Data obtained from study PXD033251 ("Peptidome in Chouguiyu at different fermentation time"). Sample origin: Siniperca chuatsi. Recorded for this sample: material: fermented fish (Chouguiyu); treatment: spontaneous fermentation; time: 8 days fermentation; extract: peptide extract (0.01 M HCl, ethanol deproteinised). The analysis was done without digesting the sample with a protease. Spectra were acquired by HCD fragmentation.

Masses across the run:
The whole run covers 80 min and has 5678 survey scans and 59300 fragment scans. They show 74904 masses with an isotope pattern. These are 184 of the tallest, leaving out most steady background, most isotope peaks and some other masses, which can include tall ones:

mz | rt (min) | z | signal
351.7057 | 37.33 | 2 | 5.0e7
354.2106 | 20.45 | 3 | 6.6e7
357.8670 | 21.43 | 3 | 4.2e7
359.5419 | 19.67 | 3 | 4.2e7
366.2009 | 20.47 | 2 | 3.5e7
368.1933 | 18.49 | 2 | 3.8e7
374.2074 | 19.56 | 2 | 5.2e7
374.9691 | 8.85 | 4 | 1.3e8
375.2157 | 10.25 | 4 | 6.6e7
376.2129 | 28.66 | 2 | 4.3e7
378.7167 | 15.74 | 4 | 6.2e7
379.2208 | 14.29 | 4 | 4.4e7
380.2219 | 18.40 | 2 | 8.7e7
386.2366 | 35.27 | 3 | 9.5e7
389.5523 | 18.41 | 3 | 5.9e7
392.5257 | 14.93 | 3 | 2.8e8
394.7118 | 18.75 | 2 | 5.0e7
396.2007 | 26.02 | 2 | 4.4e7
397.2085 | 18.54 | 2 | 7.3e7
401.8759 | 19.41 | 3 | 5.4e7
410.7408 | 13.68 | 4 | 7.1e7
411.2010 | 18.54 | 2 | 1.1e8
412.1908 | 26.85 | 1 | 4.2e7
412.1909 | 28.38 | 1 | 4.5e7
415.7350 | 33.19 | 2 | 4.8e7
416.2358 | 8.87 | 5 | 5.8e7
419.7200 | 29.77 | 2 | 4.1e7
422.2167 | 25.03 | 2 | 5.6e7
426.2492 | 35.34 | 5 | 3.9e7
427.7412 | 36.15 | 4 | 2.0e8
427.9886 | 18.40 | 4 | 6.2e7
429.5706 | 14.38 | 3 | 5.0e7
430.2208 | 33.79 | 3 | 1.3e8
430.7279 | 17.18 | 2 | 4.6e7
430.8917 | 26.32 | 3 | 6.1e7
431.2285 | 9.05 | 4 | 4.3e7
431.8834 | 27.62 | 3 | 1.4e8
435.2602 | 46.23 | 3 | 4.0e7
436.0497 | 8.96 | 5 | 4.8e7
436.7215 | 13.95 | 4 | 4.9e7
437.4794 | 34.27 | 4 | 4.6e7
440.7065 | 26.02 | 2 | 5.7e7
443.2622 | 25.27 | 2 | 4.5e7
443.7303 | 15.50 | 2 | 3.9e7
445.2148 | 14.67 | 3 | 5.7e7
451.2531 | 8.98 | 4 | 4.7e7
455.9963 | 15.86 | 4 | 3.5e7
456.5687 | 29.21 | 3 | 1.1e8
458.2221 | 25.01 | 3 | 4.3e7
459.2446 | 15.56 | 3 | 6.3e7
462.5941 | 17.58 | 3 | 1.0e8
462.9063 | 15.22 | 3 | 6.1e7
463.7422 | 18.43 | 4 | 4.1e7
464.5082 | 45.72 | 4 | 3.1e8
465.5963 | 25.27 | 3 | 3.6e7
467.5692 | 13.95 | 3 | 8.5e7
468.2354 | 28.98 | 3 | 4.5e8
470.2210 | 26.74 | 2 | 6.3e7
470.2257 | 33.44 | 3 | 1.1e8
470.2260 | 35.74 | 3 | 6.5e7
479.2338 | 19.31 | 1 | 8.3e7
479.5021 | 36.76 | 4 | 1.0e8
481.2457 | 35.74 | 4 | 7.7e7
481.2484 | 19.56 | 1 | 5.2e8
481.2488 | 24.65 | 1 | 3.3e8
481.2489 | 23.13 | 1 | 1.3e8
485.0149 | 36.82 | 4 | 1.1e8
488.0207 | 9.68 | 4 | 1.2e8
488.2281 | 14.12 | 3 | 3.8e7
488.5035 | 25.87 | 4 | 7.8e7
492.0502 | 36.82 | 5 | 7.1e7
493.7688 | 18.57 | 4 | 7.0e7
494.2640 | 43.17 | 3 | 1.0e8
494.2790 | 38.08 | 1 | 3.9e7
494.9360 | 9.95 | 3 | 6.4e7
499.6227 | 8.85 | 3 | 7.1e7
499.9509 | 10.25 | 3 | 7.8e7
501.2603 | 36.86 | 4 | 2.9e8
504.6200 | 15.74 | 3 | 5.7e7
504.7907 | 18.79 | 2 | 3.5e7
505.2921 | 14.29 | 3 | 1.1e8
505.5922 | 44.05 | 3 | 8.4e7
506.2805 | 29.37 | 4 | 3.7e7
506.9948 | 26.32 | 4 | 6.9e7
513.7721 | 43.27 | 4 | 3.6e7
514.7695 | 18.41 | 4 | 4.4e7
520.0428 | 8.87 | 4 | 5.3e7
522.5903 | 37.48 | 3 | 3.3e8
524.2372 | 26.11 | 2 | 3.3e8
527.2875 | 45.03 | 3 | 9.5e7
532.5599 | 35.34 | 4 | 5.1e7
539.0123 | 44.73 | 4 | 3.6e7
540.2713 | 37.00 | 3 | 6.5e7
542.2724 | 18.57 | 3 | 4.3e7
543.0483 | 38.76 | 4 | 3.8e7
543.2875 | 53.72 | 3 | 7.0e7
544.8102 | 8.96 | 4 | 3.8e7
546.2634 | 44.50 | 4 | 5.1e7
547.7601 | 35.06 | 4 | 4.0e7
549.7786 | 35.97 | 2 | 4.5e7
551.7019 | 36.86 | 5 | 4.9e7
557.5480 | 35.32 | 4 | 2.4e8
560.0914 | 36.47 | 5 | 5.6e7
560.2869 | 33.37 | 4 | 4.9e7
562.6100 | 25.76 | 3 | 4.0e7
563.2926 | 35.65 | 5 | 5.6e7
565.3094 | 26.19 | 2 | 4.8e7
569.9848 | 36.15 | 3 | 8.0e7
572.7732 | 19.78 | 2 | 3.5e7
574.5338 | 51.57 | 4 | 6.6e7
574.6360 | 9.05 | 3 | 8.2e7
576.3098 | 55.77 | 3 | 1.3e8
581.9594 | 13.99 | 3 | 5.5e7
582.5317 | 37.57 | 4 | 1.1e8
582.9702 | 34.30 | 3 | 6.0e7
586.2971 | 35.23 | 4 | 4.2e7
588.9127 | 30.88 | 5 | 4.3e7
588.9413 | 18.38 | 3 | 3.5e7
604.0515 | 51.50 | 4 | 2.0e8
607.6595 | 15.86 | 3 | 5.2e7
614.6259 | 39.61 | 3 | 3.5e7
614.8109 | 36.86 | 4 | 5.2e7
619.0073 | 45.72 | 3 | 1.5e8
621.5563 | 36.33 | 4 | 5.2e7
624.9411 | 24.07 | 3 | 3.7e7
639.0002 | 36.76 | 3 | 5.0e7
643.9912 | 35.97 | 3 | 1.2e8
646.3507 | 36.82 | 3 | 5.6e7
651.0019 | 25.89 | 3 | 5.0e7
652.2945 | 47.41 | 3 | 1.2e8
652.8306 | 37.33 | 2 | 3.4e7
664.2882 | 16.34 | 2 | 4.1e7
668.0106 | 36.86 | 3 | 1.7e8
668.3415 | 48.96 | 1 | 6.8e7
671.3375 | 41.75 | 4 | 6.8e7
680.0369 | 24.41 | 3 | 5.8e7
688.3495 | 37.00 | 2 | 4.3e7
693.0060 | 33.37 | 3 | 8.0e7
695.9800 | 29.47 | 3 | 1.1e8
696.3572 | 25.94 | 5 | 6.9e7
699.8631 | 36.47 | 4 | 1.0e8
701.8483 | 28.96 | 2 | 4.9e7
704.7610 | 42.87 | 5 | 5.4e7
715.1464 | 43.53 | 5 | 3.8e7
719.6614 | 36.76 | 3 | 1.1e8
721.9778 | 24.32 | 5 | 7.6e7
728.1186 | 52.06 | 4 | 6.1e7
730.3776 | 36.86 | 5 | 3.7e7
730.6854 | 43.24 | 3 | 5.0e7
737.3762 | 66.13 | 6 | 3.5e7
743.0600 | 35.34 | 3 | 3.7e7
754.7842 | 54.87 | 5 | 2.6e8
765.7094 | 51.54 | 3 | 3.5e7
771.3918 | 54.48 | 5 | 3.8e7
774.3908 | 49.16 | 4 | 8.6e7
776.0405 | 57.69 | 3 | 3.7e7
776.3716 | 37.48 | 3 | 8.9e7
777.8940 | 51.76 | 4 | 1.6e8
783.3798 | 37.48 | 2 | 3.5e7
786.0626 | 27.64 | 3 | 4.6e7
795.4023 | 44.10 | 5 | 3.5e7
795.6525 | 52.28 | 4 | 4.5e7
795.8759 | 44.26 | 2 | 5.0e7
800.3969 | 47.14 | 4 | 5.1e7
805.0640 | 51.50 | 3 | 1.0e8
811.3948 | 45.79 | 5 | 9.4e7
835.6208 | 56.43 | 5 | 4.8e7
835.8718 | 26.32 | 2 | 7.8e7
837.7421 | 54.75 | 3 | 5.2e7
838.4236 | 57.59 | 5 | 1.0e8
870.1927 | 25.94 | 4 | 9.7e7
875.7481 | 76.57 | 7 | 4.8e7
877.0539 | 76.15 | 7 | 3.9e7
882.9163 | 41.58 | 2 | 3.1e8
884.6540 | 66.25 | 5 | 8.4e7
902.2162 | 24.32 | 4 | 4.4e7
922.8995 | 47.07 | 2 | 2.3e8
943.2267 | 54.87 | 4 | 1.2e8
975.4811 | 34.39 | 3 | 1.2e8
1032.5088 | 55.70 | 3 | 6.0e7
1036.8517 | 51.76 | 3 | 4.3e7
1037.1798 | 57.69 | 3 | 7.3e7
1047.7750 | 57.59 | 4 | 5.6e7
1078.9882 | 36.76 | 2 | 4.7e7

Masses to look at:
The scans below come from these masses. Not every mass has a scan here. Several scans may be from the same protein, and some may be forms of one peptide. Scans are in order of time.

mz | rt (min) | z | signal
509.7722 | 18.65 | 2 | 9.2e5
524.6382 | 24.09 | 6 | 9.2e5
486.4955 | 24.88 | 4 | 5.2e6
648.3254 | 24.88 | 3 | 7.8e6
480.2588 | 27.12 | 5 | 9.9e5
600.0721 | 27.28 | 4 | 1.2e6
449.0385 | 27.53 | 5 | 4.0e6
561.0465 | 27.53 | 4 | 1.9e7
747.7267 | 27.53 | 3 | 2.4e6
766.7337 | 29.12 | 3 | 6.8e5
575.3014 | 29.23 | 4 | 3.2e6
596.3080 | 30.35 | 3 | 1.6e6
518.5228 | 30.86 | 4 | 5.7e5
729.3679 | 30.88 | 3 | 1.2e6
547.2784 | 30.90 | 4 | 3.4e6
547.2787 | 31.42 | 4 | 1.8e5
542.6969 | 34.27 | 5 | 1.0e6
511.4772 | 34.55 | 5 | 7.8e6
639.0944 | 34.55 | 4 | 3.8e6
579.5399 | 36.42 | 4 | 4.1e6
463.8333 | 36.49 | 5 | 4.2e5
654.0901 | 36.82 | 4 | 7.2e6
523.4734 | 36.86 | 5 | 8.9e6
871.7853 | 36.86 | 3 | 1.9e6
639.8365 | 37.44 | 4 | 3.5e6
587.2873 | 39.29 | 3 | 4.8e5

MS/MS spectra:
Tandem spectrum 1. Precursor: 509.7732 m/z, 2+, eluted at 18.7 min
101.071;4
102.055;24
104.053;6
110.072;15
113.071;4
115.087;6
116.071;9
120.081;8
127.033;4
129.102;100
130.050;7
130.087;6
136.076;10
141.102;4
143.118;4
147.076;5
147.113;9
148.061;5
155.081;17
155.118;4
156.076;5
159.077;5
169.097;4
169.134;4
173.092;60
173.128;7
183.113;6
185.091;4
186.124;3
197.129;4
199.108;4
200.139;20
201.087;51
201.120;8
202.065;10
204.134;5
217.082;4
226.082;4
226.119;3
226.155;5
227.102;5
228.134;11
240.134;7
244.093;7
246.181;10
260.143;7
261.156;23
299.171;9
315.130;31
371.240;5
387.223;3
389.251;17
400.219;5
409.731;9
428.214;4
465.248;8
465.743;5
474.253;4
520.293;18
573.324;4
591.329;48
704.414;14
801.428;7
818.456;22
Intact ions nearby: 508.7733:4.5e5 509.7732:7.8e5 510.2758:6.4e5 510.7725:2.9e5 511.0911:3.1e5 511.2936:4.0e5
Peak labels: [(102.055, "immonium E"), (104.053, "immonium M"), (129.102, "y1-H2O"), (130.087, "y1-NH3"), (147.113, "y1"), (173.092, "a2"), (186.124, "y2-H2O"), (200.139, "internal-NL-CO"), (201.087, "b2"), (204.134, "y2"), (226.082, "internal-EN-H2O"), (228.134, "internal-NL"), (244.093, "internal-EN"), (260.143, "internal-MK"), (261.156, "y3"), (299.171, "internal-NLA"), (315.130, "b3"), (371.240, "y4-H2O"), (389.251, "y4"), (400.219, "a4"), (409.731, "y8++"), (428.214, "b4"), (465.248, "y9-H2O++"), (465.743, "y9-NH3++"), (474.253, "y9++"), (520.293, "y5"), (591.329, "y6"), (704.414, "y7"), (801.428, "y8-NH3"), (818.456, "y8")]
Proposed sequence: AENLAMKGGK
Confidence: 99%
Source protein: Fast skeletal muscle myosin heavy chain isoform 3 (G0YU50, Siniperca chuatsi)

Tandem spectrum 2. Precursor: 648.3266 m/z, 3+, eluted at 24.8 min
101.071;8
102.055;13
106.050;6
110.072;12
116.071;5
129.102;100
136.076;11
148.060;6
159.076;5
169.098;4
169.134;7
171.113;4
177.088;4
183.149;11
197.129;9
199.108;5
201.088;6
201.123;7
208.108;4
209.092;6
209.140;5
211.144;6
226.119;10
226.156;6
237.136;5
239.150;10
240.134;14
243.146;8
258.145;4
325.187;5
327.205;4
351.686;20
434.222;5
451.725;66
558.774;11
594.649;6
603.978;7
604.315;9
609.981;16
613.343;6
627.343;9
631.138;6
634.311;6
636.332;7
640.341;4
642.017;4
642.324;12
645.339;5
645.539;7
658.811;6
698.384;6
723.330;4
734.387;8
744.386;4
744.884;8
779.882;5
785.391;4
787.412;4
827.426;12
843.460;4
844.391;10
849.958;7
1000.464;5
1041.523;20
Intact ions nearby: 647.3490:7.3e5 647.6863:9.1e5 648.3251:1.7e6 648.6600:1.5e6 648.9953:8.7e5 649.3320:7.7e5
Peak labels: [(101.071, "immonium Q"), (102.055, "immonium E"), (239.150, "b2-NH3"), (351.686, "y6++"), (451.725, "y8++"), (558.774, "y10++"), (627.343, "b5"), (642.324, "precursor-H2O+++"), (658.811, "y12++"), (698.384, "b6"), (723.330, "y13++"), (779.882, "y14++"), (827.426, "b7"), (844.391, "y15++"), (1041.523, "b9")]
Proposed sequence: VRELEAEVDAEQRRGAD
Confidence: 99%
Source protein: Fast skeletal muscle myosin heavy chain isoform 3 (G0YU50, Siniperca chuatsi)

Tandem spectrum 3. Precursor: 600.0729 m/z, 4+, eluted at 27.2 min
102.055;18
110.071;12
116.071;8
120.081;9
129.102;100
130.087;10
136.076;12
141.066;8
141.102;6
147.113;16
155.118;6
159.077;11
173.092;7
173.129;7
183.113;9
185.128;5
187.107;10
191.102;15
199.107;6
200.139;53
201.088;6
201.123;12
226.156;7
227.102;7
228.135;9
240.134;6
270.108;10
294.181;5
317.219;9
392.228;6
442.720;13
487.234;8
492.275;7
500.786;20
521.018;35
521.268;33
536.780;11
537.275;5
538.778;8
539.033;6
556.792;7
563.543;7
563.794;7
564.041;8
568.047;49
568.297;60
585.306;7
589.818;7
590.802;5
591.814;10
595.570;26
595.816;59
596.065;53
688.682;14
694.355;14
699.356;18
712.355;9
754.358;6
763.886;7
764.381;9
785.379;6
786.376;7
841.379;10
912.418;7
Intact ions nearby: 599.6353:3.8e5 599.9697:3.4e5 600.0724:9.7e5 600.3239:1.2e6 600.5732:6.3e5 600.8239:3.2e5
Peak labels: [(102.055, "immonium E"), (120.081, "b2-NH3++"), (129.102, "y1-H2O"), (130.087, "y1-NH3"), (147.113, "y1"), (317.219, "y3"), (392.228, "b6++"), (500.786, "y9++"), (556.792, "y10-NH3++"), (590.802, "b10-NH3++"), (595.570, "precursor-H2O++++"), (595.816, "precursor-NH3++++"), (596.065, "precursor-NH3++++ isotope"), (694.355, "b18+++"), (699.356, "b12++"), (763.886, "y14-NH3++"), (764.381, "y14-NH3++ isotope")]
Proposed sequence: RVRELEAEVDAEQRRGADAVK
Confidence: 90%
Source protein: Fast skeletal muscle myosin heavy chain isoform 3 (G0YU50, Siniperca chuatsi)

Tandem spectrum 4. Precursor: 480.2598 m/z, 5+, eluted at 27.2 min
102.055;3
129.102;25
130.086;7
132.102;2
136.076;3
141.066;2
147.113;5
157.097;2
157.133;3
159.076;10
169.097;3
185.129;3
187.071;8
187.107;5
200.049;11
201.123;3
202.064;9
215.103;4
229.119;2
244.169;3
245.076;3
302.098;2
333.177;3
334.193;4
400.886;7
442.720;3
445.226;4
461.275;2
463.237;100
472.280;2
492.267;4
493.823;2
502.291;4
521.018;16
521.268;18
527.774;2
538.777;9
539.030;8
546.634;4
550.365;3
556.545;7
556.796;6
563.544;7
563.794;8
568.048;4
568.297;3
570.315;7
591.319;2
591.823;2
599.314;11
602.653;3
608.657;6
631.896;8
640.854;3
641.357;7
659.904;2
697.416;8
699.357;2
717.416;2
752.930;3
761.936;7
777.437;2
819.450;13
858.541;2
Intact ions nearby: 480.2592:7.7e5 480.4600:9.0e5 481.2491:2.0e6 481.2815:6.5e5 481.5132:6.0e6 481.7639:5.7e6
Peak labels: [(102.055, "immonium E"), (129.102, "y1-H2O"), (130.086, "y1-NH3"), (147.113, "y1"), (334.193, "y9+++"), (400.886, "y11+++"), (492.267, "b8++"), (556.796, "y10-NH3++"), (591.823, "y11-H2O++"), (599.314, "b10++"), (699.357, "b12++")]
Proposed sequence: RVRELEAEVDAEQRRGADAVK
Confidence: 60%
Source protein: Fast skeletal muscle myosin heavy chain isoform 3 (G0YU50, Siniperca chuatsi), if the peptide is right

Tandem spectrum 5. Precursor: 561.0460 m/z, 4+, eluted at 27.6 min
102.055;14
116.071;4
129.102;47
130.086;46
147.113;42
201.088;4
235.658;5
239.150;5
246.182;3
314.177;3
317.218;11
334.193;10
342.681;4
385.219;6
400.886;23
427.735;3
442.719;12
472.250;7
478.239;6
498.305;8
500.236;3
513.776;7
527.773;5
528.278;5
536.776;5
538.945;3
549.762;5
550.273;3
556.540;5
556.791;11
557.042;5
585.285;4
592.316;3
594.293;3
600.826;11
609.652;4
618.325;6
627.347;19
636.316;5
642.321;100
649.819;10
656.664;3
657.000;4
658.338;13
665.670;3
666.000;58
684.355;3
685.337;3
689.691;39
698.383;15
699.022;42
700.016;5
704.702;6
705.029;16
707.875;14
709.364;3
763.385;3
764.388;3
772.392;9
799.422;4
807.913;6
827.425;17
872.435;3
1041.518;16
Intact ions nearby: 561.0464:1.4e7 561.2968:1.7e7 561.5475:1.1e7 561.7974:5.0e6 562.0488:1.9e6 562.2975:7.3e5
Relative to scan 3, this peptide measures about 156.11 Da lighter. The peaks in common include scan 3's y1 and y3. Moved by the same mass, divided by the ion's charge: that scan's b6++ to 314.177 (b5++ here), b18+++ to 642.321 (b17+++ here).
Peak labels: [(102.055, "immonium E"), (129.102, "y1-H2O"), (130.086, "y1-NH3"), (147.113, "y1"), (201.088, "internal-EA"), (239.150, "b2-NH3"), (246.182, "y2"), (314.177, "b5++"), (317.218, "y3"), (334.193, "y9+++"), (385.219, "b3"), (400.886, "y11+++"), (472.250, "y13+++"), (498.305, "b4"), (528.278, "internal-RELE"), (538.945, "y15+++"), (556.540, "precursor-H2O++++"), (556.791, "precursor-H2O++++ isotope"), (557.042, "precursor-H2O++++ 2nd isotope"), (592.316, "y11-NH3++"), (600.826, "y11++"), (627.347, "b5"), (642.321, "b17+++"), (658.338, "y12++"), (666.000, "b18+++"), (685.337, "b12++"), (698.383, "b6"), (699.022, "b19+++"), (707.875, "y13++"), (763.385, "b13++"), (772.392, "y14++"), (807.913, "y15++"), (827.425, "b7"), (872.435, "y16++"), (1041.518, "b9")]
Proposed sequence: VRELEAEVDAEQRRGADAVK
Confidence: 99%
Source protein: Fast skeletal muscle myosin heavy chain isoform 3 (G0YU50, Siniperca chuatsi)

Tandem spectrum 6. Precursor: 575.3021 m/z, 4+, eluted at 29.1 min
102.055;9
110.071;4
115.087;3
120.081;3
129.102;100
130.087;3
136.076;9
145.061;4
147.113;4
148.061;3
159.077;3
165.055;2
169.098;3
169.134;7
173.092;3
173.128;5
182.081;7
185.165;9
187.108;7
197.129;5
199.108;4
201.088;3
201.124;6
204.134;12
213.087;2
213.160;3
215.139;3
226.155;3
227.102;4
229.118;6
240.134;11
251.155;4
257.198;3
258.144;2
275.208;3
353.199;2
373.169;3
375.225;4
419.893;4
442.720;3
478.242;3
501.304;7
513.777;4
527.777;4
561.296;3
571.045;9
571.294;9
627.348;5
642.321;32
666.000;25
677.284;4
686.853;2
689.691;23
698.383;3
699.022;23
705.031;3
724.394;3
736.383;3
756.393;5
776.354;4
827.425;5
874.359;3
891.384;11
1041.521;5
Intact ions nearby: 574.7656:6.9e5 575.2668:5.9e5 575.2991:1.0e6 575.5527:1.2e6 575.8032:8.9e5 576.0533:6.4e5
Against scan 5, this peptide measures about 57.02 Da heavier. Recurring here: that scan's b5, b6, b7, b9, b17+++, b18+++ and b19+++. Moved by the same mass, divided by the ion's charge: that scan's y1 to 204.134 (y2 here), y9+++ to 353.199 (y10+++ here), y11+++ to 419.893 (y12+++ here), y12++ to 686.853 (y13++ here), y13++ to 736.383 (y14++ here).
Peak labels: [(102.055, "immonium E"), (120.081, "b2-NH3++"), (187.108, "y2-NH3"), (204.134, "y2"), (353.199, "y10+++"), (419.893, "y12+++"), (561.296, "b14+++"), (571.045, "precursor-NH3++++"), (571.294, "precursor-NH3++++ isotope"), (627.348, "b5"), (642.321, "b17+++"), (666.000, "b18+++"), (686.853, "y13++"), (698.383, "b6"), (699.022, "b19+++"), (736.383, "y14++"), (756.393, "y8-NH3"), (827.425, "b7"), (1041.521, "b9")]
Proposed sequence: VRELEAEVDAEQRRGADAVKG
Confidence: 98%
Source protein: Fast skeletal muscle myosin heavy chain isoform 3 (G0YU50, Siniperca chuatsi)

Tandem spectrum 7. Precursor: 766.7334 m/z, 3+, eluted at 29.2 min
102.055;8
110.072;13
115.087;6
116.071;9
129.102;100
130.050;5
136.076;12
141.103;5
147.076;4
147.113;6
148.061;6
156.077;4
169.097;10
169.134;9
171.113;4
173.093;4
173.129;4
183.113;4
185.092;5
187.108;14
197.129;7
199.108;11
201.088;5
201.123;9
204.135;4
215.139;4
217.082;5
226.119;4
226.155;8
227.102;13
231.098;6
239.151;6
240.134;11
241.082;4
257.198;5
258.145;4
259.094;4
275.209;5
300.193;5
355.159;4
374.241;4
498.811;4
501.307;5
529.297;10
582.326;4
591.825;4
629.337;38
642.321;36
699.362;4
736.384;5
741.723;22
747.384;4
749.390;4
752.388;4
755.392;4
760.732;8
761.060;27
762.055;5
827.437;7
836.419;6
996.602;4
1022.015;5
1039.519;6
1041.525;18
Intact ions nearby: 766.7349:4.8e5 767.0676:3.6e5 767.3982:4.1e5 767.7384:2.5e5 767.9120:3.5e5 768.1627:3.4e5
The same neutral mass as scan 6, at another charge and at about the same time. Recurring here: that scan's b7, b9, y2 and y14++.
Peak labels: [(102.055, "immonium E"), (187.108, "y2-NH3"), (204.135, "y2"), (239.151, "b2-NH3"), (374.241, "y4"), (529.297, "y10++"), (629.337, "y12++"), (736.384, "y14++"), (760.732, "precursor-H2O+++"), (761.060, "precursor-NH3+++"), (827.437, "b7"), (836.419, "y16++"), (1022.015, "y19++"), (1039.519, "b19-NH3++"), (1041.525, "b9")]
Proposed sequence: VRELEAEVDAEQRRGADAVKG
Confidence: 90%
Source protein: Fast skeletal muscle myosin heavy chain isoform 3 (G0YU50, Siniperca chuatsi)

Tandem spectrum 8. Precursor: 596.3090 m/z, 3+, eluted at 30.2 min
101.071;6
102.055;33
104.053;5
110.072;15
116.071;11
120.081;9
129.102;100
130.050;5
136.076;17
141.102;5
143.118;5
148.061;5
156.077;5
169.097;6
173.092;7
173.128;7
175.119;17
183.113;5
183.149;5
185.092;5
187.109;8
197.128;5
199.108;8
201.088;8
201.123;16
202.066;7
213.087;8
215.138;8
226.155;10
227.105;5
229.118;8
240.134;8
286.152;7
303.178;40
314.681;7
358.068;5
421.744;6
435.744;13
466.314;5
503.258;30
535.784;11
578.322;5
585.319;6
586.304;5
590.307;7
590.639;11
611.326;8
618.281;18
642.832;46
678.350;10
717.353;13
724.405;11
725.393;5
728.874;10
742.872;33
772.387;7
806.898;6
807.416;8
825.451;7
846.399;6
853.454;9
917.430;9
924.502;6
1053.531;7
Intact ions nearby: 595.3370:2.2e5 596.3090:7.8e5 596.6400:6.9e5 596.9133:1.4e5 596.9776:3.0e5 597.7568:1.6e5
Peak labels: [(101.071, "immonium Q"), (102.055, "immonium E"), (173.092, "internal-EA-CO"), (175.119, "y1"), (201.088, "internal-EA"), (201.123, "internal-EV-CO"), (229.118, "internal-EV"), (286.152, "y2-NH3"), (303.178, "y2"), (314.681, "b5++"), (435.744, "b7++"), (503.258, "y4"), (535.784, "b9++"), (585.319, "b10++"), (590.307, "precursor-H2O+++"), (590.639, "precursor-H2O+++ isotope"), (611.326, "b5-NH3"), (618.281, "y5"), (642.832, "b11++"), (678.350, "b12++"), (717.353, "y6"), (724.405, "b6-NH3"), (742.872, "b13++"), (772.387, "y13++"), (806.898, "b14++"), (846.399, "y7"), (853.454, "b7-NH3"), (917.430, "y8"), (1053.531, "b9-NH3")]
Proposed sequence: SRVRELEAEVDAEQR
Confidence: 99%
Source protein: Fast skeletal muscle myosin heavy chain isoform 3 (G0YU50, Siniperca chuatsi)

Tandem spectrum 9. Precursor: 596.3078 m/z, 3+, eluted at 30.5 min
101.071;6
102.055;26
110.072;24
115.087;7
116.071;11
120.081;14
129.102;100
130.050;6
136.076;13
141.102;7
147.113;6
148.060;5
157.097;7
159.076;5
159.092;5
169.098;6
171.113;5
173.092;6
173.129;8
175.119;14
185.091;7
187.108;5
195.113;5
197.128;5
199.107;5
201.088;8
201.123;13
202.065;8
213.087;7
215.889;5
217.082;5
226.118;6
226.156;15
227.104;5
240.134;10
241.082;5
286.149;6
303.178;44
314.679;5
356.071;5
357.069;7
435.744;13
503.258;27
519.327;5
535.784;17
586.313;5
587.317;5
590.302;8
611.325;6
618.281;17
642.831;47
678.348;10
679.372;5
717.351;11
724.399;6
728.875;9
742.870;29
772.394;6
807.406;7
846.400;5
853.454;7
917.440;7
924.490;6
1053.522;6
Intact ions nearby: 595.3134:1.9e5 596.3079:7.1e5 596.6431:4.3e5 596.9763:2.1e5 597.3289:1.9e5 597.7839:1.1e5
Same precursor as scan 8 and at about the same time. Recurring here: scan 8's y1, y2, y4, y5, y6, y7, y8 and y13++.
Peak labels: [(101.071, "immonium Q"), (102.055, "immonium E"), (173.092, "internal-EA-CO"), (175.119, "y1"), (201.088, "internal-EA"), (286.149, "y2-NH3"), (303.178, "y2"), (314.679, "b5++"), (435.744, "b7++"), (503.258, "y4"), (535.784, "b9++"), (590.302, "precursor-H2O+++"), (611.325, "b5-NH3"), (618.281, "y5"), (642.831, "b11++"), (678.348, "b12++"), (717.351, "y6"), (742.870, "b13++"), (772.394, "y13++"), (846.400, "y7"), (853.454, "b7-NH3"), (917.440, "y8"), (924.490, "b8-NH3"), (1053.522, "b9-NH3")]
Proposed sequence: SRVRELEAEVDAEQR
Confidence: 99%
Source protein: Fast skeletal muscle myosin heavy chain isoform 3 (G0YU50, Siniperca chuatsi)

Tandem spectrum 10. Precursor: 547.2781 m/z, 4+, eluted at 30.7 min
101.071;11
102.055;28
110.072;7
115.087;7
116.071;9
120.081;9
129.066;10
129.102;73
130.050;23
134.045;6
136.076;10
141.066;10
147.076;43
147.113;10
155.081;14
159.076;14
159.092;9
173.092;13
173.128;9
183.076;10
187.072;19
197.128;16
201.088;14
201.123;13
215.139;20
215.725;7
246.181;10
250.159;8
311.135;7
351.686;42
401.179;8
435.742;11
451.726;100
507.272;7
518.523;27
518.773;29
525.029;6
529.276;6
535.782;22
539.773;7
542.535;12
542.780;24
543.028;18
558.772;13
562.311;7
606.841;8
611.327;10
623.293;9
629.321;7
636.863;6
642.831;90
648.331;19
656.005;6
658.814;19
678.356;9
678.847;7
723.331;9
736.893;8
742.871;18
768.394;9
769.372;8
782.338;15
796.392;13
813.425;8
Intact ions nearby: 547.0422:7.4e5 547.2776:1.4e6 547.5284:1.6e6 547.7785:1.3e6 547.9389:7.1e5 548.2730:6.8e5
Relative to scan 2, this peptide measures about 243.13 Da heavier. Recurring here: that scan's y6++, y8++, y10++, y12++ and y13++.
Peak labels: [(101.071, "immonium Q"), (102.055, "immonium E"), (129.066, "internal-GA"), (134.045, "y1"), (173.092, "internal-EA-CO"), (183.076, "internal-EA-H2O"), (187.072, "y2-H2O"), (201.088, "internal-EA"), (250.159, "b4++"), (351.686, "y6++"), (401.179, "y4-NH3"), (435.742, "b7++"), (451.726, "y8++"), (535.782, "b9++"), (542.780, "precursor-H2O++++"), (543.028, "precursor-NH3++++"), (558.772, "y10++"), (611.327, "b5-NH3"), (623.293, "y11++"), (642.831, "b11++"), (648.331, "y17+++"), (658.814, "y12++"), (678.356, "b12++"), (723.331, "y13++"), (742.871, "b13++")]
Proposed sequence: SRVRELEAEVDAEQRRGAD
Confidence: 99%
Source protein: Fast skeletal muscle myosin heavy chain isoform 3 (G0YU50, Siniperca chuatsi)

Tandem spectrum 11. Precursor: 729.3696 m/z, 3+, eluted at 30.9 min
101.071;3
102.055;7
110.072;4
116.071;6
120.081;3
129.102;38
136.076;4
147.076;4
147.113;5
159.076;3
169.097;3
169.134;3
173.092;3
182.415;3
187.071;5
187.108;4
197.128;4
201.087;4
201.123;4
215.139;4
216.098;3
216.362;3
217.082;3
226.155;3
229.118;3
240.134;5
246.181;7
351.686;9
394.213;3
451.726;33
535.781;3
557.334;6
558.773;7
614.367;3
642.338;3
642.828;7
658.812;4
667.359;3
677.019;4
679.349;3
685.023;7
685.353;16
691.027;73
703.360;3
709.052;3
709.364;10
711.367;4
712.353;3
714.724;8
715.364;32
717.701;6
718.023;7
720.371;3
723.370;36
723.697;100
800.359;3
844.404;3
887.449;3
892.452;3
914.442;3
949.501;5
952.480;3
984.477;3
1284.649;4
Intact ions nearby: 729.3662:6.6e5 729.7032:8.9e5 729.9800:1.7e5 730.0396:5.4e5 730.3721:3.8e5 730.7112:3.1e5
The same neutral mass as scan 10, at another charge and at about the same time. The peaks in common include scan 10's b9++, b11++, y6++, y8++, y10++ and y12++.
Peak labels: [(101.071, "immonium Q"), (102.055, "immonium E"), (187.071, "y2-H2O"), (351.686, "y6++"), (451.726, "y8++"), (535.781, "b9++"), (558.773, "y10++"), (642.828, "b11++"), (658.812, "y12++"), (723.370, "precursor-H2O+++"), (723.697, "precursor-NH3+++"), (844.404, "y15++"), (1284.649, "b11")]
Proposed sequence: SRVRELEAEVDAEQRRGAD
Confidence: 90%
Source protein: Fast skeletal muscle myosin heavy chain isoform 3 (G0YU50, Siniperca chuatsi)

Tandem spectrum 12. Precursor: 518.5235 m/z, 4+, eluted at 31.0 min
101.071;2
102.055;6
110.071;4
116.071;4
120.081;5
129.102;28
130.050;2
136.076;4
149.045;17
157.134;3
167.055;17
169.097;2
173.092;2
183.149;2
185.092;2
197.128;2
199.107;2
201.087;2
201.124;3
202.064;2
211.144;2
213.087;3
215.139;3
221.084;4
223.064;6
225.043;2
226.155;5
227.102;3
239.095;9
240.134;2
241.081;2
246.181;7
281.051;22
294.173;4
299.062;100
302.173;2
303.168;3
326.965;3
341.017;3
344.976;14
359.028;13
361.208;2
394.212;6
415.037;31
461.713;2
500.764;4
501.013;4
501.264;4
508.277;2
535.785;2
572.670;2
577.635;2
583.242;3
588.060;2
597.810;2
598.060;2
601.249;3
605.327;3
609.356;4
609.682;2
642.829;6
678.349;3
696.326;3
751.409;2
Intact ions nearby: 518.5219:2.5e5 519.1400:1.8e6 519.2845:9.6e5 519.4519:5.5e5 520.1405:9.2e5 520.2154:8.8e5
Against scan 10, this peptide measures about 115.02 Da lighter. Recurring here: that scan's b9++, b11++ and b12++. Moved by the same mass, divided by the ion's charge: that scan's y6++ to 294.173 (y5++ here), y8++ to 394.212 (y7++ here), y10++ to 501.264 (y9++ here).
Peak labels: [(101.071, "immonium Q"), (102.055, "immonium E"), (294.173, "y5++"), (394.212, "y7++"), (501.264, "y9++"), (535.785, "b9++"), (642.829, "b11++"), (678.349, "b12++")]
Proposed sequence: SRVRELEAEVDAEQRRGA
Confidence: 60%
Source protein: Fast skeletal muscle myosin heavy chain isoform 3 (G0YU50, Siniperca chuatsi), if the peptide is right

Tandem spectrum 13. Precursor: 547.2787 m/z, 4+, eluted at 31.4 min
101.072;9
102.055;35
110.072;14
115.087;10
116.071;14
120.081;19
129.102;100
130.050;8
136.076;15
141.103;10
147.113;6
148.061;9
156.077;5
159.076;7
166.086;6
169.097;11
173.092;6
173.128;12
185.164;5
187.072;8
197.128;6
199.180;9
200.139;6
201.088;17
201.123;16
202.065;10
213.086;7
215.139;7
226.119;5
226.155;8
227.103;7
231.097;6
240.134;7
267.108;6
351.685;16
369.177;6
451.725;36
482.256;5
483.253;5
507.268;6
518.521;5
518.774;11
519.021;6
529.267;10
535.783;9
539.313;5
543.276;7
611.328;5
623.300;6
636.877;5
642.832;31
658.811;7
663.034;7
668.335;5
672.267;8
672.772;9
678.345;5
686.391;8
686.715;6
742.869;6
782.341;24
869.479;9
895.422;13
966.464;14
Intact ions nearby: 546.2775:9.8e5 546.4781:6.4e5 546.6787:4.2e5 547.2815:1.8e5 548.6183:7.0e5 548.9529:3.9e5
The same neutral mass as scan 11, at another charge and at about the same time. The peaks in common include scan 11's b9++, b11++, y6++, y8++ and y12++.
Peak labels: [(101.072, "immonium Q"), (102.055, "immonium E"), (187.072, "y2-H2O"), (351.685, "y6++"), (451.725, "y8++"), (535.783, "b9++"), (611.328, "b5-NH3"), (642.832, "b11++"), (658.811, "y12++"), (678.345, "b12++"), (742.869, "b13++")]
Proposed sequence: SRVRELEAEVDAEQRRGAD
Confidence: 90%
Source protein: Fast skeletal muscle myosin heavy chain isoform 3 (G0YU50, Siniperca chuatsi)

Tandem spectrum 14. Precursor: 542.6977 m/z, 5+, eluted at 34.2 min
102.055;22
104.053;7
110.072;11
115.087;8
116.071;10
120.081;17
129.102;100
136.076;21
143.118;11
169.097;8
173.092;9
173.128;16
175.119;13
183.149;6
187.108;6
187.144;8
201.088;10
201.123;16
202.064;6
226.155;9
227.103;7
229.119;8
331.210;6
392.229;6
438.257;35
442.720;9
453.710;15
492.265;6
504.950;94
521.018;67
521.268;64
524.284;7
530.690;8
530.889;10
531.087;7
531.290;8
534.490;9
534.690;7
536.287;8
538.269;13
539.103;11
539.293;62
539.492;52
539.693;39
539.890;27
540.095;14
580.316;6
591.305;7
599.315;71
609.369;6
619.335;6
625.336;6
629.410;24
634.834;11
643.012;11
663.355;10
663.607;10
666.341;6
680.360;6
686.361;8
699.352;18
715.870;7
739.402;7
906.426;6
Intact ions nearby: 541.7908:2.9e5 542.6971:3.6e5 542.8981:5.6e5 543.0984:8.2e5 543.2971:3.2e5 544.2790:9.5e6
Relative to scan 3, this peptide measures about 312.19 Da heavier. Shared peaks include that scan's b6++ and b12++. Shifted by that mass: scan 3's y3 to 629.410 (y6 here).
Peak labels: [(102.055, "immonium E"), (120.081, "b2-NH3++"), (175.119, "y1"), (331.210, "y3"), (392.229, "b6++"), (438.257, "y12+++"), (492.265, "b8++"), (504.950, "y14+++"), (539.293, "precursor-NH3^5"), (539.492, "precursor-NH3^5 isotope"), (539.693, "precursor-NH3^5 2nd isotope"), (539.890, "precursor-NH3^5 3rd isotope"), (599.315, "b10++"), (619.335, "y17+++"), (629.410, "y6"), (634.834, "b11++"), (643.012, "y18+++"), (699.352, "b12++")]
Proposed sequence: RVRELEAEVDAEQRRGADAVKGVR
Confidence: 90%
Source protein: Fast skeletal muscle myosin heavy chain isoform 3 (G0YU50, Siniperca chuatsi)

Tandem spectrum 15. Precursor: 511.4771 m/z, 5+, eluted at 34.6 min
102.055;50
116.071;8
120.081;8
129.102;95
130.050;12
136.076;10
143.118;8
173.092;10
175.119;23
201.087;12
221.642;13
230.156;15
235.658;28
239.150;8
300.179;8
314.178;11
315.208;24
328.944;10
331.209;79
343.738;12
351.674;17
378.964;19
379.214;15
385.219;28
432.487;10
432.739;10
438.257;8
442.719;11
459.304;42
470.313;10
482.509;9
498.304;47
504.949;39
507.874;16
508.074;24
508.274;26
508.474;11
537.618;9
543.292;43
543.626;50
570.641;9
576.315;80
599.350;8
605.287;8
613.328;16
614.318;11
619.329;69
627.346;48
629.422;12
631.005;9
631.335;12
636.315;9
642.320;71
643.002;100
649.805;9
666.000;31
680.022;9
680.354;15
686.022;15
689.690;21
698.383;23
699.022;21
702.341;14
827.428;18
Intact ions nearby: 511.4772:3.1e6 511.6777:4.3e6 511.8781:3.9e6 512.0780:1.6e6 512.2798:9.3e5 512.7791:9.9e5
Compared with scan 14, the neutral mass is about 156.10 Da lighter. Shared peaks include scan 14's y1, y3, y12+++, y14+++, y17+++ and y18+++. Moved by the same mass, divided by the ion's charge: that scan's b6++ to 314.178 (b5++ here).
Peak labels: [(102.055, "immonium E"), (120.081, "b2-NH3++"), (173.092, "internal-EA-CO"), (175.119, "y1"), (201.087, "internal-EA"), (221.642, "y4-NH3++"), (230.156, "y4++"), (239.150, "b2-NH3"), (314.178, "b5++"), (315.208, "y6++"), (331.209, "y3"), (385.219, "b3"), (438.257, "y12+++"), (459.304, "y4"), (498.304, "b4"), (504.949, "y14+++"), (507.874, "precursor-H2O^5"), (508.074, "precursor-NH3^5"), (508.274, "precursor-NH3^5 isotope"), (508.474, "precursor-NH3^5 2nd isotope"), (543.292, "y15+++"), (543.626, "y15+++ isotope"), (576.315, "y16+++"), (599.350, "a5"), (619.329, "y17+++"), (627.346, "b5"), (642.320, "b17+++"), (643.002, "y18+++"), (666.000, "b18+++"), (686.022, "y19+++"), (698.383, "b6"), (699.022, "b19+++"), (827.428, "b7")]
Proposed sequence: VRELEAEVDAEQRRGADAVKGVR
Confidence: 99%
Source protein: Fast skeletal muscle myosin heavy chain isoform 3 (G0YU50, Siniperca chuatsi)

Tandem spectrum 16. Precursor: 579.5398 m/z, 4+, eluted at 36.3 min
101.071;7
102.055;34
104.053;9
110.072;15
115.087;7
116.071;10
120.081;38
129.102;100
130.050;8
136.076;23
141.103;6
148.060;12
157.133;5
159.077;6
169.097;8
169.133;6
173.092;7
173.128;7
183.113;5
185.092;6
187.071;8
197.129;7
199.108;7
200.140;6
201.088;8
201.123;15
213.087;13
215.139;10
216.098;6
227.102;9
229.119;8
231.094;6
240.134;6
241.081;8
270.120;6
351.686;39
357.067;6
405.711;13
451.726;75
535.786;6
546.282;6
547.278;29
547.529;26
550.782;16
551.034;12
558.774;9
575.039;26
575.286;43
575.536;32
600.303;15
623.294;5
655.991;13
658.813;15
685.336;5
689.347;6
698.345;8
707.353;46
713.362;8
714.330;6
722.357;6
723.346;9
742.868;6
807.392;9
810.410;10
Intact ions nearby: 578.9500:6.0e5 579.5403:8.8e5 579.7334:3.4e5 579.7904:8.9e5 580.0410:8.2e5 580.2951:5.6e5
Compared with scan 11, this peptide measures about 129.04 Da heavier. The peaks in common include scan 11's y6++, y8++, y10++ and y12++. Moved by the same mass, divided by the ion's charge: that scan's b9++ to 600.303 (b10++ here), b11++ to 707.353 (b12++ here).
Peak labels: [(101.071, "immonium Q"), (102.055, "a1"), (187.071, "y2-H2O"), (351.686, "y6++"), (451.726, "y8++"), (535.786, "b9++"), (547.278, "y19++++"), (547.529, "y19++++ isotope"), (558.774, "y10++"), (575.039, "precursor-H2O++++"), (575.286, "precursor-NH3++++"), (575.536, "precursor-NH3++++ isotope"), (600.303, "b10++"), (623.294, "y11++"), (658.813, "y12++"), (685.336, "y6-NH3"), (698.345, "b12-H2O++"), (707.353, "b12++"), (714.330, "y13-H2O++"), (742.868, "b13++"), (807.392, "b14++")]
Proposed sequence: ESRVRELEAEVDAEQRRGAD
Confidence: 90%
Source protein: Fast skeletal muscle myosin heavy chain isoform 3 (G0YU50, Siniperca chuatsi)

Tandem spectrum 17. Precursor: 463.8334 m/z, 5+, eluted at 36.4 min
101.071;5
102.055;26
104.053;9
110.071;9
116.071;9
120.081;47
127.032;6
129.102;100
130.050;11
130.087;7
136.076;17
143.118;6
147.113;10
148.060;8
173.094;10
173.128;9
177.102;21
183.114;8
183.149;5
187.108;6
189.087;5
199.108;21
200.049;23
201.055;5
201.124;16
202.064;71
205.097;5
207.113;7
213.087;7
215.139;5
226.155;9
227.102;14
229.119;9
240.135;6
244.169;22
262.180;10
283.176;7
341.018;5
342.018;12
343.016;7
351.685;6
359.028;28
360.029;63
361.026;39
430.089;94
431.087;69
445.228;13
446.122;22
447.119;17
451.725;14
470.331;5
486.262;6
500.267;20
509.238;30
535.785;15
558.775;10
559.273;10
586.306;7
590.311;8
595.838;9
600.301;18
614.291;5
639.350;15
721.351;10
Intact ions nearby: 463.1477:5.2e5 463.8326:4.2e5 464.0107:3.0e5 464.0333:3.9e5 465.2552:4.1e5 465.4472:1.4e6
Same neutral mass as scan 16, at another charge and at about the same time. Recurring here: scan 16's b9++, b10++, y6++, y8++ and y10++.
Peak labels: [(101.071, "immonium Q"), (102.055, "a1"), (189.087, "a2"), (351.685, "y6++"), (451.725, "y8++"), (500.267, "b8++"), (509.238, "y9++"), (535.785, "b9++"), (558.775, "y10++"), (559.273, "y10++ isotope"), (600.301, "b10++"), (614.291, "y11-H2O++")]
Proposed sequence: ESRVRELEAEVDAEQRRGAD
Confidence: 90%
Source protein: Fast skeletal muscle myosin heavy chain isoform 3 (G0YU50, Siniperca chuatsi)

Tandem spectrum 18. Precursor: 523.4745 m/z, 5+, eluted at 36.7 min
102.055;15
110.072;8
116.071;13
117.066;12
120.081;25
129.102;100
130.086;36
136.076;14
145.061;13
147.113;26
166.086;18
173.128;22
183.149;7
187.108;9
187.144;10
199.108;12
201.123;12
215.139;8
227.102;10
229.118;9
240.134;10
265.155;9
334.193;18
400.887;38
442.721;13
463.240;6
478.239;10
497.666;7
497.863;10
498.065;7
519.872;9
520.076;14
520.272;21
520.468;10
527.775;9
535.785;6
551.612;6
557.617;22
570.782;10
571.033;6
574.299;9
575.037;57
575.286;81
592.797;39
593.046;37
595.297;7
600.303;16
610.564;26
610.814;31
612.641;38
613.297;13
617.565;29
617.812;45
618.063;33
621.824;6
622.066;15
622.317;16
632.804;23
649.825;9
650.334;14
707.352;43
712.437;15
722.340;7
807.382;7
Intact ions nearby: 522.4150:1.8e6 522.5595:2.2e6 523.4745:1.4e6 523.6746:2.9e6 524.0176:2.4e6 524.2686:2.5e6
Relative to scan 16, the neutral mass is about 298.21 Da heavier. Shared peaks include that scan's b9++, b10++ and b12++.
Peak labels: [(102.055, "a1"), (129.102, "y1-H2O"), (130.086, "y1-NH3"), (147.113, "y1"), (334.193, "y9+++"), (400.887, "y11+++"), (497.666, "y22^5"), (497.863, "y22^5 isotope"), (498.065, "y22^5 2nd isotope"), (519.872, "precursor-H2O^5"), (520.076, "precursor-H2O^5 isotope"), (520.272, "precursor-H2O^5 2nd isotope"), (520.468, "precursor-H2O^5 3rd isotope"), (535.785, "b9++"), (600.303, "b10++"), (649.825, "y12-NH3++"), (707.352, "b12++")]
Proposed sequence: ESRVRELEAEVDAEQRRGADAVK
Confidence: 60%
Source protein: Fast skeletal muscle myosin heavy chain isoform 3 (G0YU50, Siniperca chuatsi), if the peptide is right

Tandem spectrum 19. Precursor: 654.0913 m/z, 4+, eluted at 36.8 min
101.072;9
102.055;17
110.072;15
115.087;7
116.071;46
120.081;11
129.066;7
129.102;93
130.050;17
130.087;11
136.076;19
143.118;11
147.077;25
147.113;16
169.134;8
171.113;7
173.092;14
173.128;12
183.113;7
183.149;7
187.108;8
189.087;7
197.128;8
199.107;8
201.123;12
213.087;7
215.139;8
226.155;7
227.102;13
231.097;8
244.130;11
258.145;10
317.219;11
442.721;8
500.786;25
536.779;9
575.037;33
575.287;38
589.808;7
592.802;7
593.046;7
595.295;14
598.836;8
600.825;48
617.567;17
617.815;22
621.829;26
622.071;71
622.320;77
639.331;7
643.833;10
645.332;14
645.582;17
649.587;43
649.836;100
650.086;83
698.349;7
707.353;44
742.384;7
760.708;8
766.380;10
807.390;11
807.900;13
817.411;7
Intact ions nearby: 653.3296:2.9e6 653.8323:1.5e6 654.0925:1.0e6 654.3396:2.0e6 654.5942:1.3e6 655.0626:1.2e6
Compared with scan 3, the neutral mass is about 216.07 Da heavier. Recurring here: scan 3's y1, y3 and y9++. Shifted by that mass, divided by the ion's charge: that scan's b12++ to 807.390 (b14++ here), b18+++ to 766.380 (b20+++ here).
Peak labels: [(101.072, "immonium Q"), (102.055, "a1"), (129.102, "y1-H2O"), (130.087, "y1-NH3"), (147.113, "y1"), (189.087, "a2"), (317.219, "y3"), (500.786, "y9++"), (600.825, "y11++"), (621.829, "y22++++"), (649.587, "precursor-H2O++++"), (649.836, "b11++"), (698.349, "b12-H2O++"), (707.353, "b12++"), (766.380, "b20+++"), (807.390, "b14++")]
Proposed sequence: ESRVRELEAEVDAEQRRGADAVK
Confidence: 90%
Source protein: Fast skeletal muscle myosin heavy chain isoform 3 (G0YU50, Siniperca chuatsi)

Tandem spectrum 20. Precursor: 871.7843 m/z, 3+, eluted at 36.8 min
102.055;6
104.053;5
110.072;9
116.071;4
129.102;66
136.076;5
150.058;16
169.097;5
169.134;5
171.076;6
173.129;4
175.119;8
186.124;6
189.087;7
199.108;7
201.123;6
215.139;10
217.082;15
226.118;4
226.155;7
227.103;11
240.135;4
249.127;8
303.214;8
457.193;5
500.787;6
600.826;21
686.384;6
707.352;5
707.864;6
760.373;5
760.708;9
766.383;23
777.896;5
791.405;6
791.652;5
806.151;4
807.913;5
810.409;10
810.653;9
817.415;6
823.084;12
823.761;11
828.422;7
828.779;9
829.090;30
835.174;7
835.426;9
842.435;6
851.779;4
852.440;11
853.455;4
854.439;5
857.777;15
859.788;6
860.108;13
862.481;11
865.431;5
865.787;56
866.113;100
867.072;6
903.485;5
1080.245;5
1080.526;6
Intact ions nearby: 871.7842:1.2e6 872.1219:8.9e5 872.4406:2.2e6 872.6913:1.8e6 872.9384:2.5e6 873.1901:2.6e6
The same neutral mass as scan 19, at another charge and at about the same time. The peaks in common include scan 19's b12++, y9++ and y11++.
Peak labels: [(102.055, "a1"), (129.102, "y1-H2O"), (189.087, "a2"), (217.082, "b2"), (500.787, "y9++"), (600.826, "y11++"), (707.352, "b12++"), (807.913, "y15++"), (853.455, "b7-NH3"), (865.787, "precursor-H2O+++"), (866.113, "precursor-NH3+++")]
Proposed sequence: ESRVRELEAEVDAEQRRGADAVK
Confidence: 60%
Source protein: Fast skeletal muscle myosin heavy chain isoform 3 (G0YU50, Siniperca chuatsi), if the peptide is right

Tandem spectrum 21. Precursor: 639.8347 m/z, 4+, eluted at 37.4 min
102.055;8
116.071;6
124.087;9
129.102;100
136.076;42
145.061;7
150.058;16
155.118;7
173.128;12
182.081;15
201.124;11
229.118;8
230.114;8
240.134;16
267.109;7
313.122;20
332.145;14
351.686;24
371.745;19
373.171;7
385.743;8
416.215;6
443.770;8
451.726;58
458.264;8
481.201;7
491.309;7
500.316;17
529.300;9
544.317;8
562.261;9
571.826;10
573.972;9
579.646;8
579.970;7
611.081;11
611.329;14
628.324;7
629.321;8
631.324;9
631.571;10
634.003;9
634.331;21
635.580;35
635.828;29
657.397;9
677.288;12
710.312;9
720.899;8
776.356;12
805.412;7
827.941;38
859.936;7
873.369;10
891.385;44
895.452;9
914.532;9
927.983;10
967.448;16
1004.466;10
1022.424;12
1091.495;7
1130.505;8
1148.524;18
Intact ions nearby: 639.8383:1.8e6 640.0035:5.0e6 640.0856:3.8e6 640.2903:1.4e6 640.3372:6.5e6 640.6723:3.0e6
Against scan 17, this peptide measures about 241.18 Da heavier. Shared peaks include that scan's y6++ and y8++. Moved by the same mass, divided by the ion's charge: scan 17's b10++ to 720.899 (b12++ here).
Peak labels: [(102.055, "immonium E"), (351.686, "y6++"), (451.726, "y8++"), (458.264, "b4"), (635.580, "precursor-NH3++++"), (635.828, "precursor-NH3++++ isotope"), (720.899, "b12++"), (827.941, "b14++"), (927.983, "b16++")]
Proposed sequence: KLESRVRELEAEVDAEQRRGAD
Confidence: 60%
Source protein: Fast skeletal muscle myosin heavy chain isoform 3 (G0YU50, Siniperca chuatsi), if the peptide is right

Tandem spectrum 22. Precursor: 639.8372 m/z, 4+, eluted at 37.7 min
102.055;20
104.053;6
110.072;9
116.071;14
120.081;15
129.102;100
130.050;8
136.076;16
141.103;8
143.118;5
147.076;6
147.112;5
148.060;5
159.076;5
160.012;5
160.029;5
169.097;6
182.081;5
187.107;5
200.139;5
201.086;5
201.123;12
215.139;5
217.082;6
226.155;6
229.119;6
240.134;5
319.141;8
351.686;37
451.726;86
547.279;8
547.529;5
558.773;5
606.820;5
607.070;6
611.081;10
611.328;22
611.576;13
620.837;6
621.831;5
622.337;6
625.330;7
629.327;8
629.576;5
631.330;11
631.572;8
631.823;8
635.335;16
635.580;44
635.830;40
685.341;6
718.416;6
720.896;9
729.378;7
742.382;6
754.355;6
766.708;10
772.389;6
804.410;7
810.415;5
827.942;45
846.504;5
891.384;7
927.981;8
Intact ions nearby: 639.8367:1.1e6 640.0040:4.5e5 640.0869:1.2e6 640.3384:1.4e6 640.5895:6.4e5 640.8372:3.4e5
Relative to scan 17, the neutral mass is about 241.19 Da heavier. Shared peaks include scan 17's y6++, y8++ and y10++. Moved by the same mass, divided by the ion's charge: that scan's b10++ to 720.896 (b12++ here).
Peak labels: [(102.055, "immonium E"), (351.686, "y6++"), (451.726, "y8++"), (547.279, "y19++++"), (547.529, "y19++++ isotope"), (558.773, "y10++"), (635.335, "precursor-H2O++++"), (635.580, "precursor-NH3++++"), (635.830, "precursor-NH3++++ isotope"), (685.341, "y6-NH3"), (720.896, "b12++"), (772.389, "y20+++"), (827.942, "b14++"), (927.981, "b16++")]
Proposed sequence: KLESRVRELEAEVDAEQRRGAD
Confidence: 60%
Source protein: Fast skeletal muscle myosin heavy chain isoform 3 (G0YU50, Siniperca chuatsi), if the peptide is right

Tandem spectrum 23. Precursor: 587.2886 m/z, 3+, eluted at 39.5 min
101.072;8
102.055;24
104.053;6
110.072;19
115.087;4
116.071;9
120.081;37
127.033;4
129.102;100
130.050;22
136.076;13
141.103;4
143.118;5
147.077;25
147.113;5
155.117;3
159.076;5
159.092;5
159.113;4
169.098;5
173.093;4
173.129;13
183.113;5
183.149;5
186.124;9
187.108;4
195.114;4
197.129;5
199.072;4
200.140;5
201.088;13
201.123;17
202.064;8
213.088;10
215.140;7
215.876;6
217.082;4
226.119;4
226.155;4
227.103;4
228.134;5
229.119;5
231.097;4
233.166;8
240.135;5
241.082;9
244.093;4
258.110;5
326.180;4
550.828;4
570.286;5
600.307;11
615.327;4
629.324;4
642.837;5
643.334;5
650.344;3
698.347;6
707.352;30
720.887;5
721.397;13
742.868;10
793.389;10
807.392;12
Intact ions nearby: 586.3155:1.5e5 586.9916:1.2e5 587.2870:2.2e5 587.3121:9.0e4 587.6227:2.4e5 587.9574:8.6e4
Compared with scan 16, the neutral mass is about 555.29 Da lighter. Recurring here: scan 16's b10++, b12++, b13++ and b14++.
Peak labels: [(101.072, "immonium Q"), (102.055, "a1"), (130.050, "y1-NH3"), (147.077, "y1"), (199.072, "b2-H2O"), (217.082, "b2"), (258.110, "y2-H2O"), (600.307, "b10++"), (698.347, "b12-H2O++"), (707.352, "b12++"), (742.868, "b13++"), (807.392, "b14++")]
Proposed sequence: ESRVRELEAEVDAEQ
Confidence: 90%
Source protein: Fast skeletal muscle myosin heavy chain isoform 3 (G0YU50, Siniperca chuatsi)

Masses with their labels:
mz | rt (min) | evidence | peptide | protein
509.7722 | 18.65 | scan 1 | AENLAMKGGK | Fast skeletal muscle myosin heavy chain isoform 3 (G0YU50)
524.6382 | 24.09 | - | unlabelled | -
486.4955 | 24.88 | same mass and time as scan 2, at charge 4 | VRELEAEVDAEQRRGAD | Fast skeletal muscle myosin heavy chain isoform 3 (G0YU50)
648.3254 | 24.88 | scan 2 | VRELEAEVDAEQRRGAD | Fast skeletal muscle myosin heavy chain isoform 3 (G0YU50)
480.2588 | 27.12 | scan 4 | RVRELEAEVDAEQRRGADAVK (uncertain) | Fast skeletal muscle myosin heavy chain isoform 3 (G0YU50), if the peptide is right
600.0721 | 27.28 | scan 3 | RVRELEAEVDAEQRRGADAVK | Fast skeletal muscle myosin heavy chain isoform 3 (G0YU50)
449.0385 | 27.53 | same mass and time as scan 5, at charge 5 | VRELEAEVDAEQRRGADAVK | Fast skeletal muscle myosin heavy chain isoform 3 (G0YU50)
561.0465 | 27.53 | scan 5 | VRELEAEVDAEQRRGADAVK | Fast skeletal muscle myosin heavy chain isoform 3 (G0YU50)
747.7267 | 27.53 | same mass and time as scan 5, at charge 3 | VRELEAEVDAEQRRGADAVK | Fast skeletal muscle myosin heavy chain isoform 3 (G0YU50)
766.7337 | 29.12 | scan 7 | VRELEAEVDAEQRRGADAVKG | Fast skeletal muscle myosin heavy chain isoform 3 (G0YU50)
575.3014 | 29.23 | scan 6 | VRELEAEVDAEQRRGADAVKG | Fast skeletal muscle myosin heavy chain isoform 3 (G0YU50)
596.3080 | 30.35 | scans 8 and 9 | SRVRELEAEVDAEQR | Fast skeletal muscle myosin heavy chain isoform 3 (G0YU50)
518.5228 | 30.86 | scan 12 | SRVRELEAEVDAEQRRGA (uncertain) | Fast skeletal muscle myosin heavy chain isoform 3 (G0YU50), if the peptide is right
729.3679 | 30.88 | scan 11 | SRVRELEAEVDAEQRRGAD | Fast skeletal muscle myosin heavy chain isoform 3 (G0YU50)
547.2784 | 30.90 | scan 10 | SRVRELEAEVDAEQRRGAD | Fast skeletal muscle myosin heavy chain isoform 3 (G0YU50)
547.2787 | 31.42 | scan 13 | SRVRELEAEVDAEQRRGAD | Fast skeletal muscle myosin heavy chain isoform 3 (G0YU50)
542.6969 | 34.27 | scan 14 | RVRELEAEVDAEQRRGADAVKGVR | Fast skeletal muscle myosin heavy chain isoform 3 (G0YU50)
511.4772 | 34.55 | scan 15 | VRELEAEVDAEQRRGADAVKGVR | Fast skeletal muscle myosin heavy chain isoform 3 (G0YU50)
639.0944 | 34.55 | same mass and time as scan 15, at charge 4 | VRELEAEVDAEQRRGADAVKGVR | Fast skeletal muscle myosin heavy chain isoform 3 (G0YU50)
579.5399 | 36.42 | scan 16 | ESRVRELEAEVDAEQRRGAD | Fast skeletal muscle myosin heavy chain isoform 3 (G0YU50)
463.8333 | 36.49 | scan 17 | ESRVRELEAEVDAEQRRGAD | Fast skeletal muscle myosin heavy chain isoform 3 (G0YU50)
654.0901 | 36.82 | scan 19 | ESRVRELEAEVDAEQRRGADAVK | Fast skeletal muscle myosin heavy chain isoform 3 (G0YU50)
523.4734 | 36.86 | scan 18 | ESRVRELEAEVDAEQRRGADAVK (uncertain) | Fast skeletal muscle myosin heavy chain isoform 3 (G0YU50), if the peptide is right
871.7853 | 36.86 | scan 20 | ESRVRELEAEVDAEQRRGADAVK (uncertain) | Fast skeletal muscle myosin heavy chain isoform 3 (G0YU50), if the peptide is right
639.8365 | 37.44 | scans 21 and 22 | KLESRVRELEAEVDAEQRRGAD (uncertain) | Fast skeletal muscle myosin heavy chain isoform 3 (G0YU50), if the peptide is right
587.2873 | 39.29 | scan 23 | ESRVRELEAEVDAEQ | Fast skeletal muscle myosin heavy chain isoform 3 (G0YU50)

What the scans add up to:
- Scans 1, 2, 3, 5, 6, 7, 8, 9, 10, 11, 13, 14, 15, 16, 17, 19 and 23: 12 peptides of Fast skeletal muscle myosin heavy chain isoform 3 (G0YU50, Siniperca chuatsi). These scans cover residues 1803-1812 and 1819-1844 of its 1937 residues. Scans 4, 12, 18, 20, 21 and 22 may belong here too.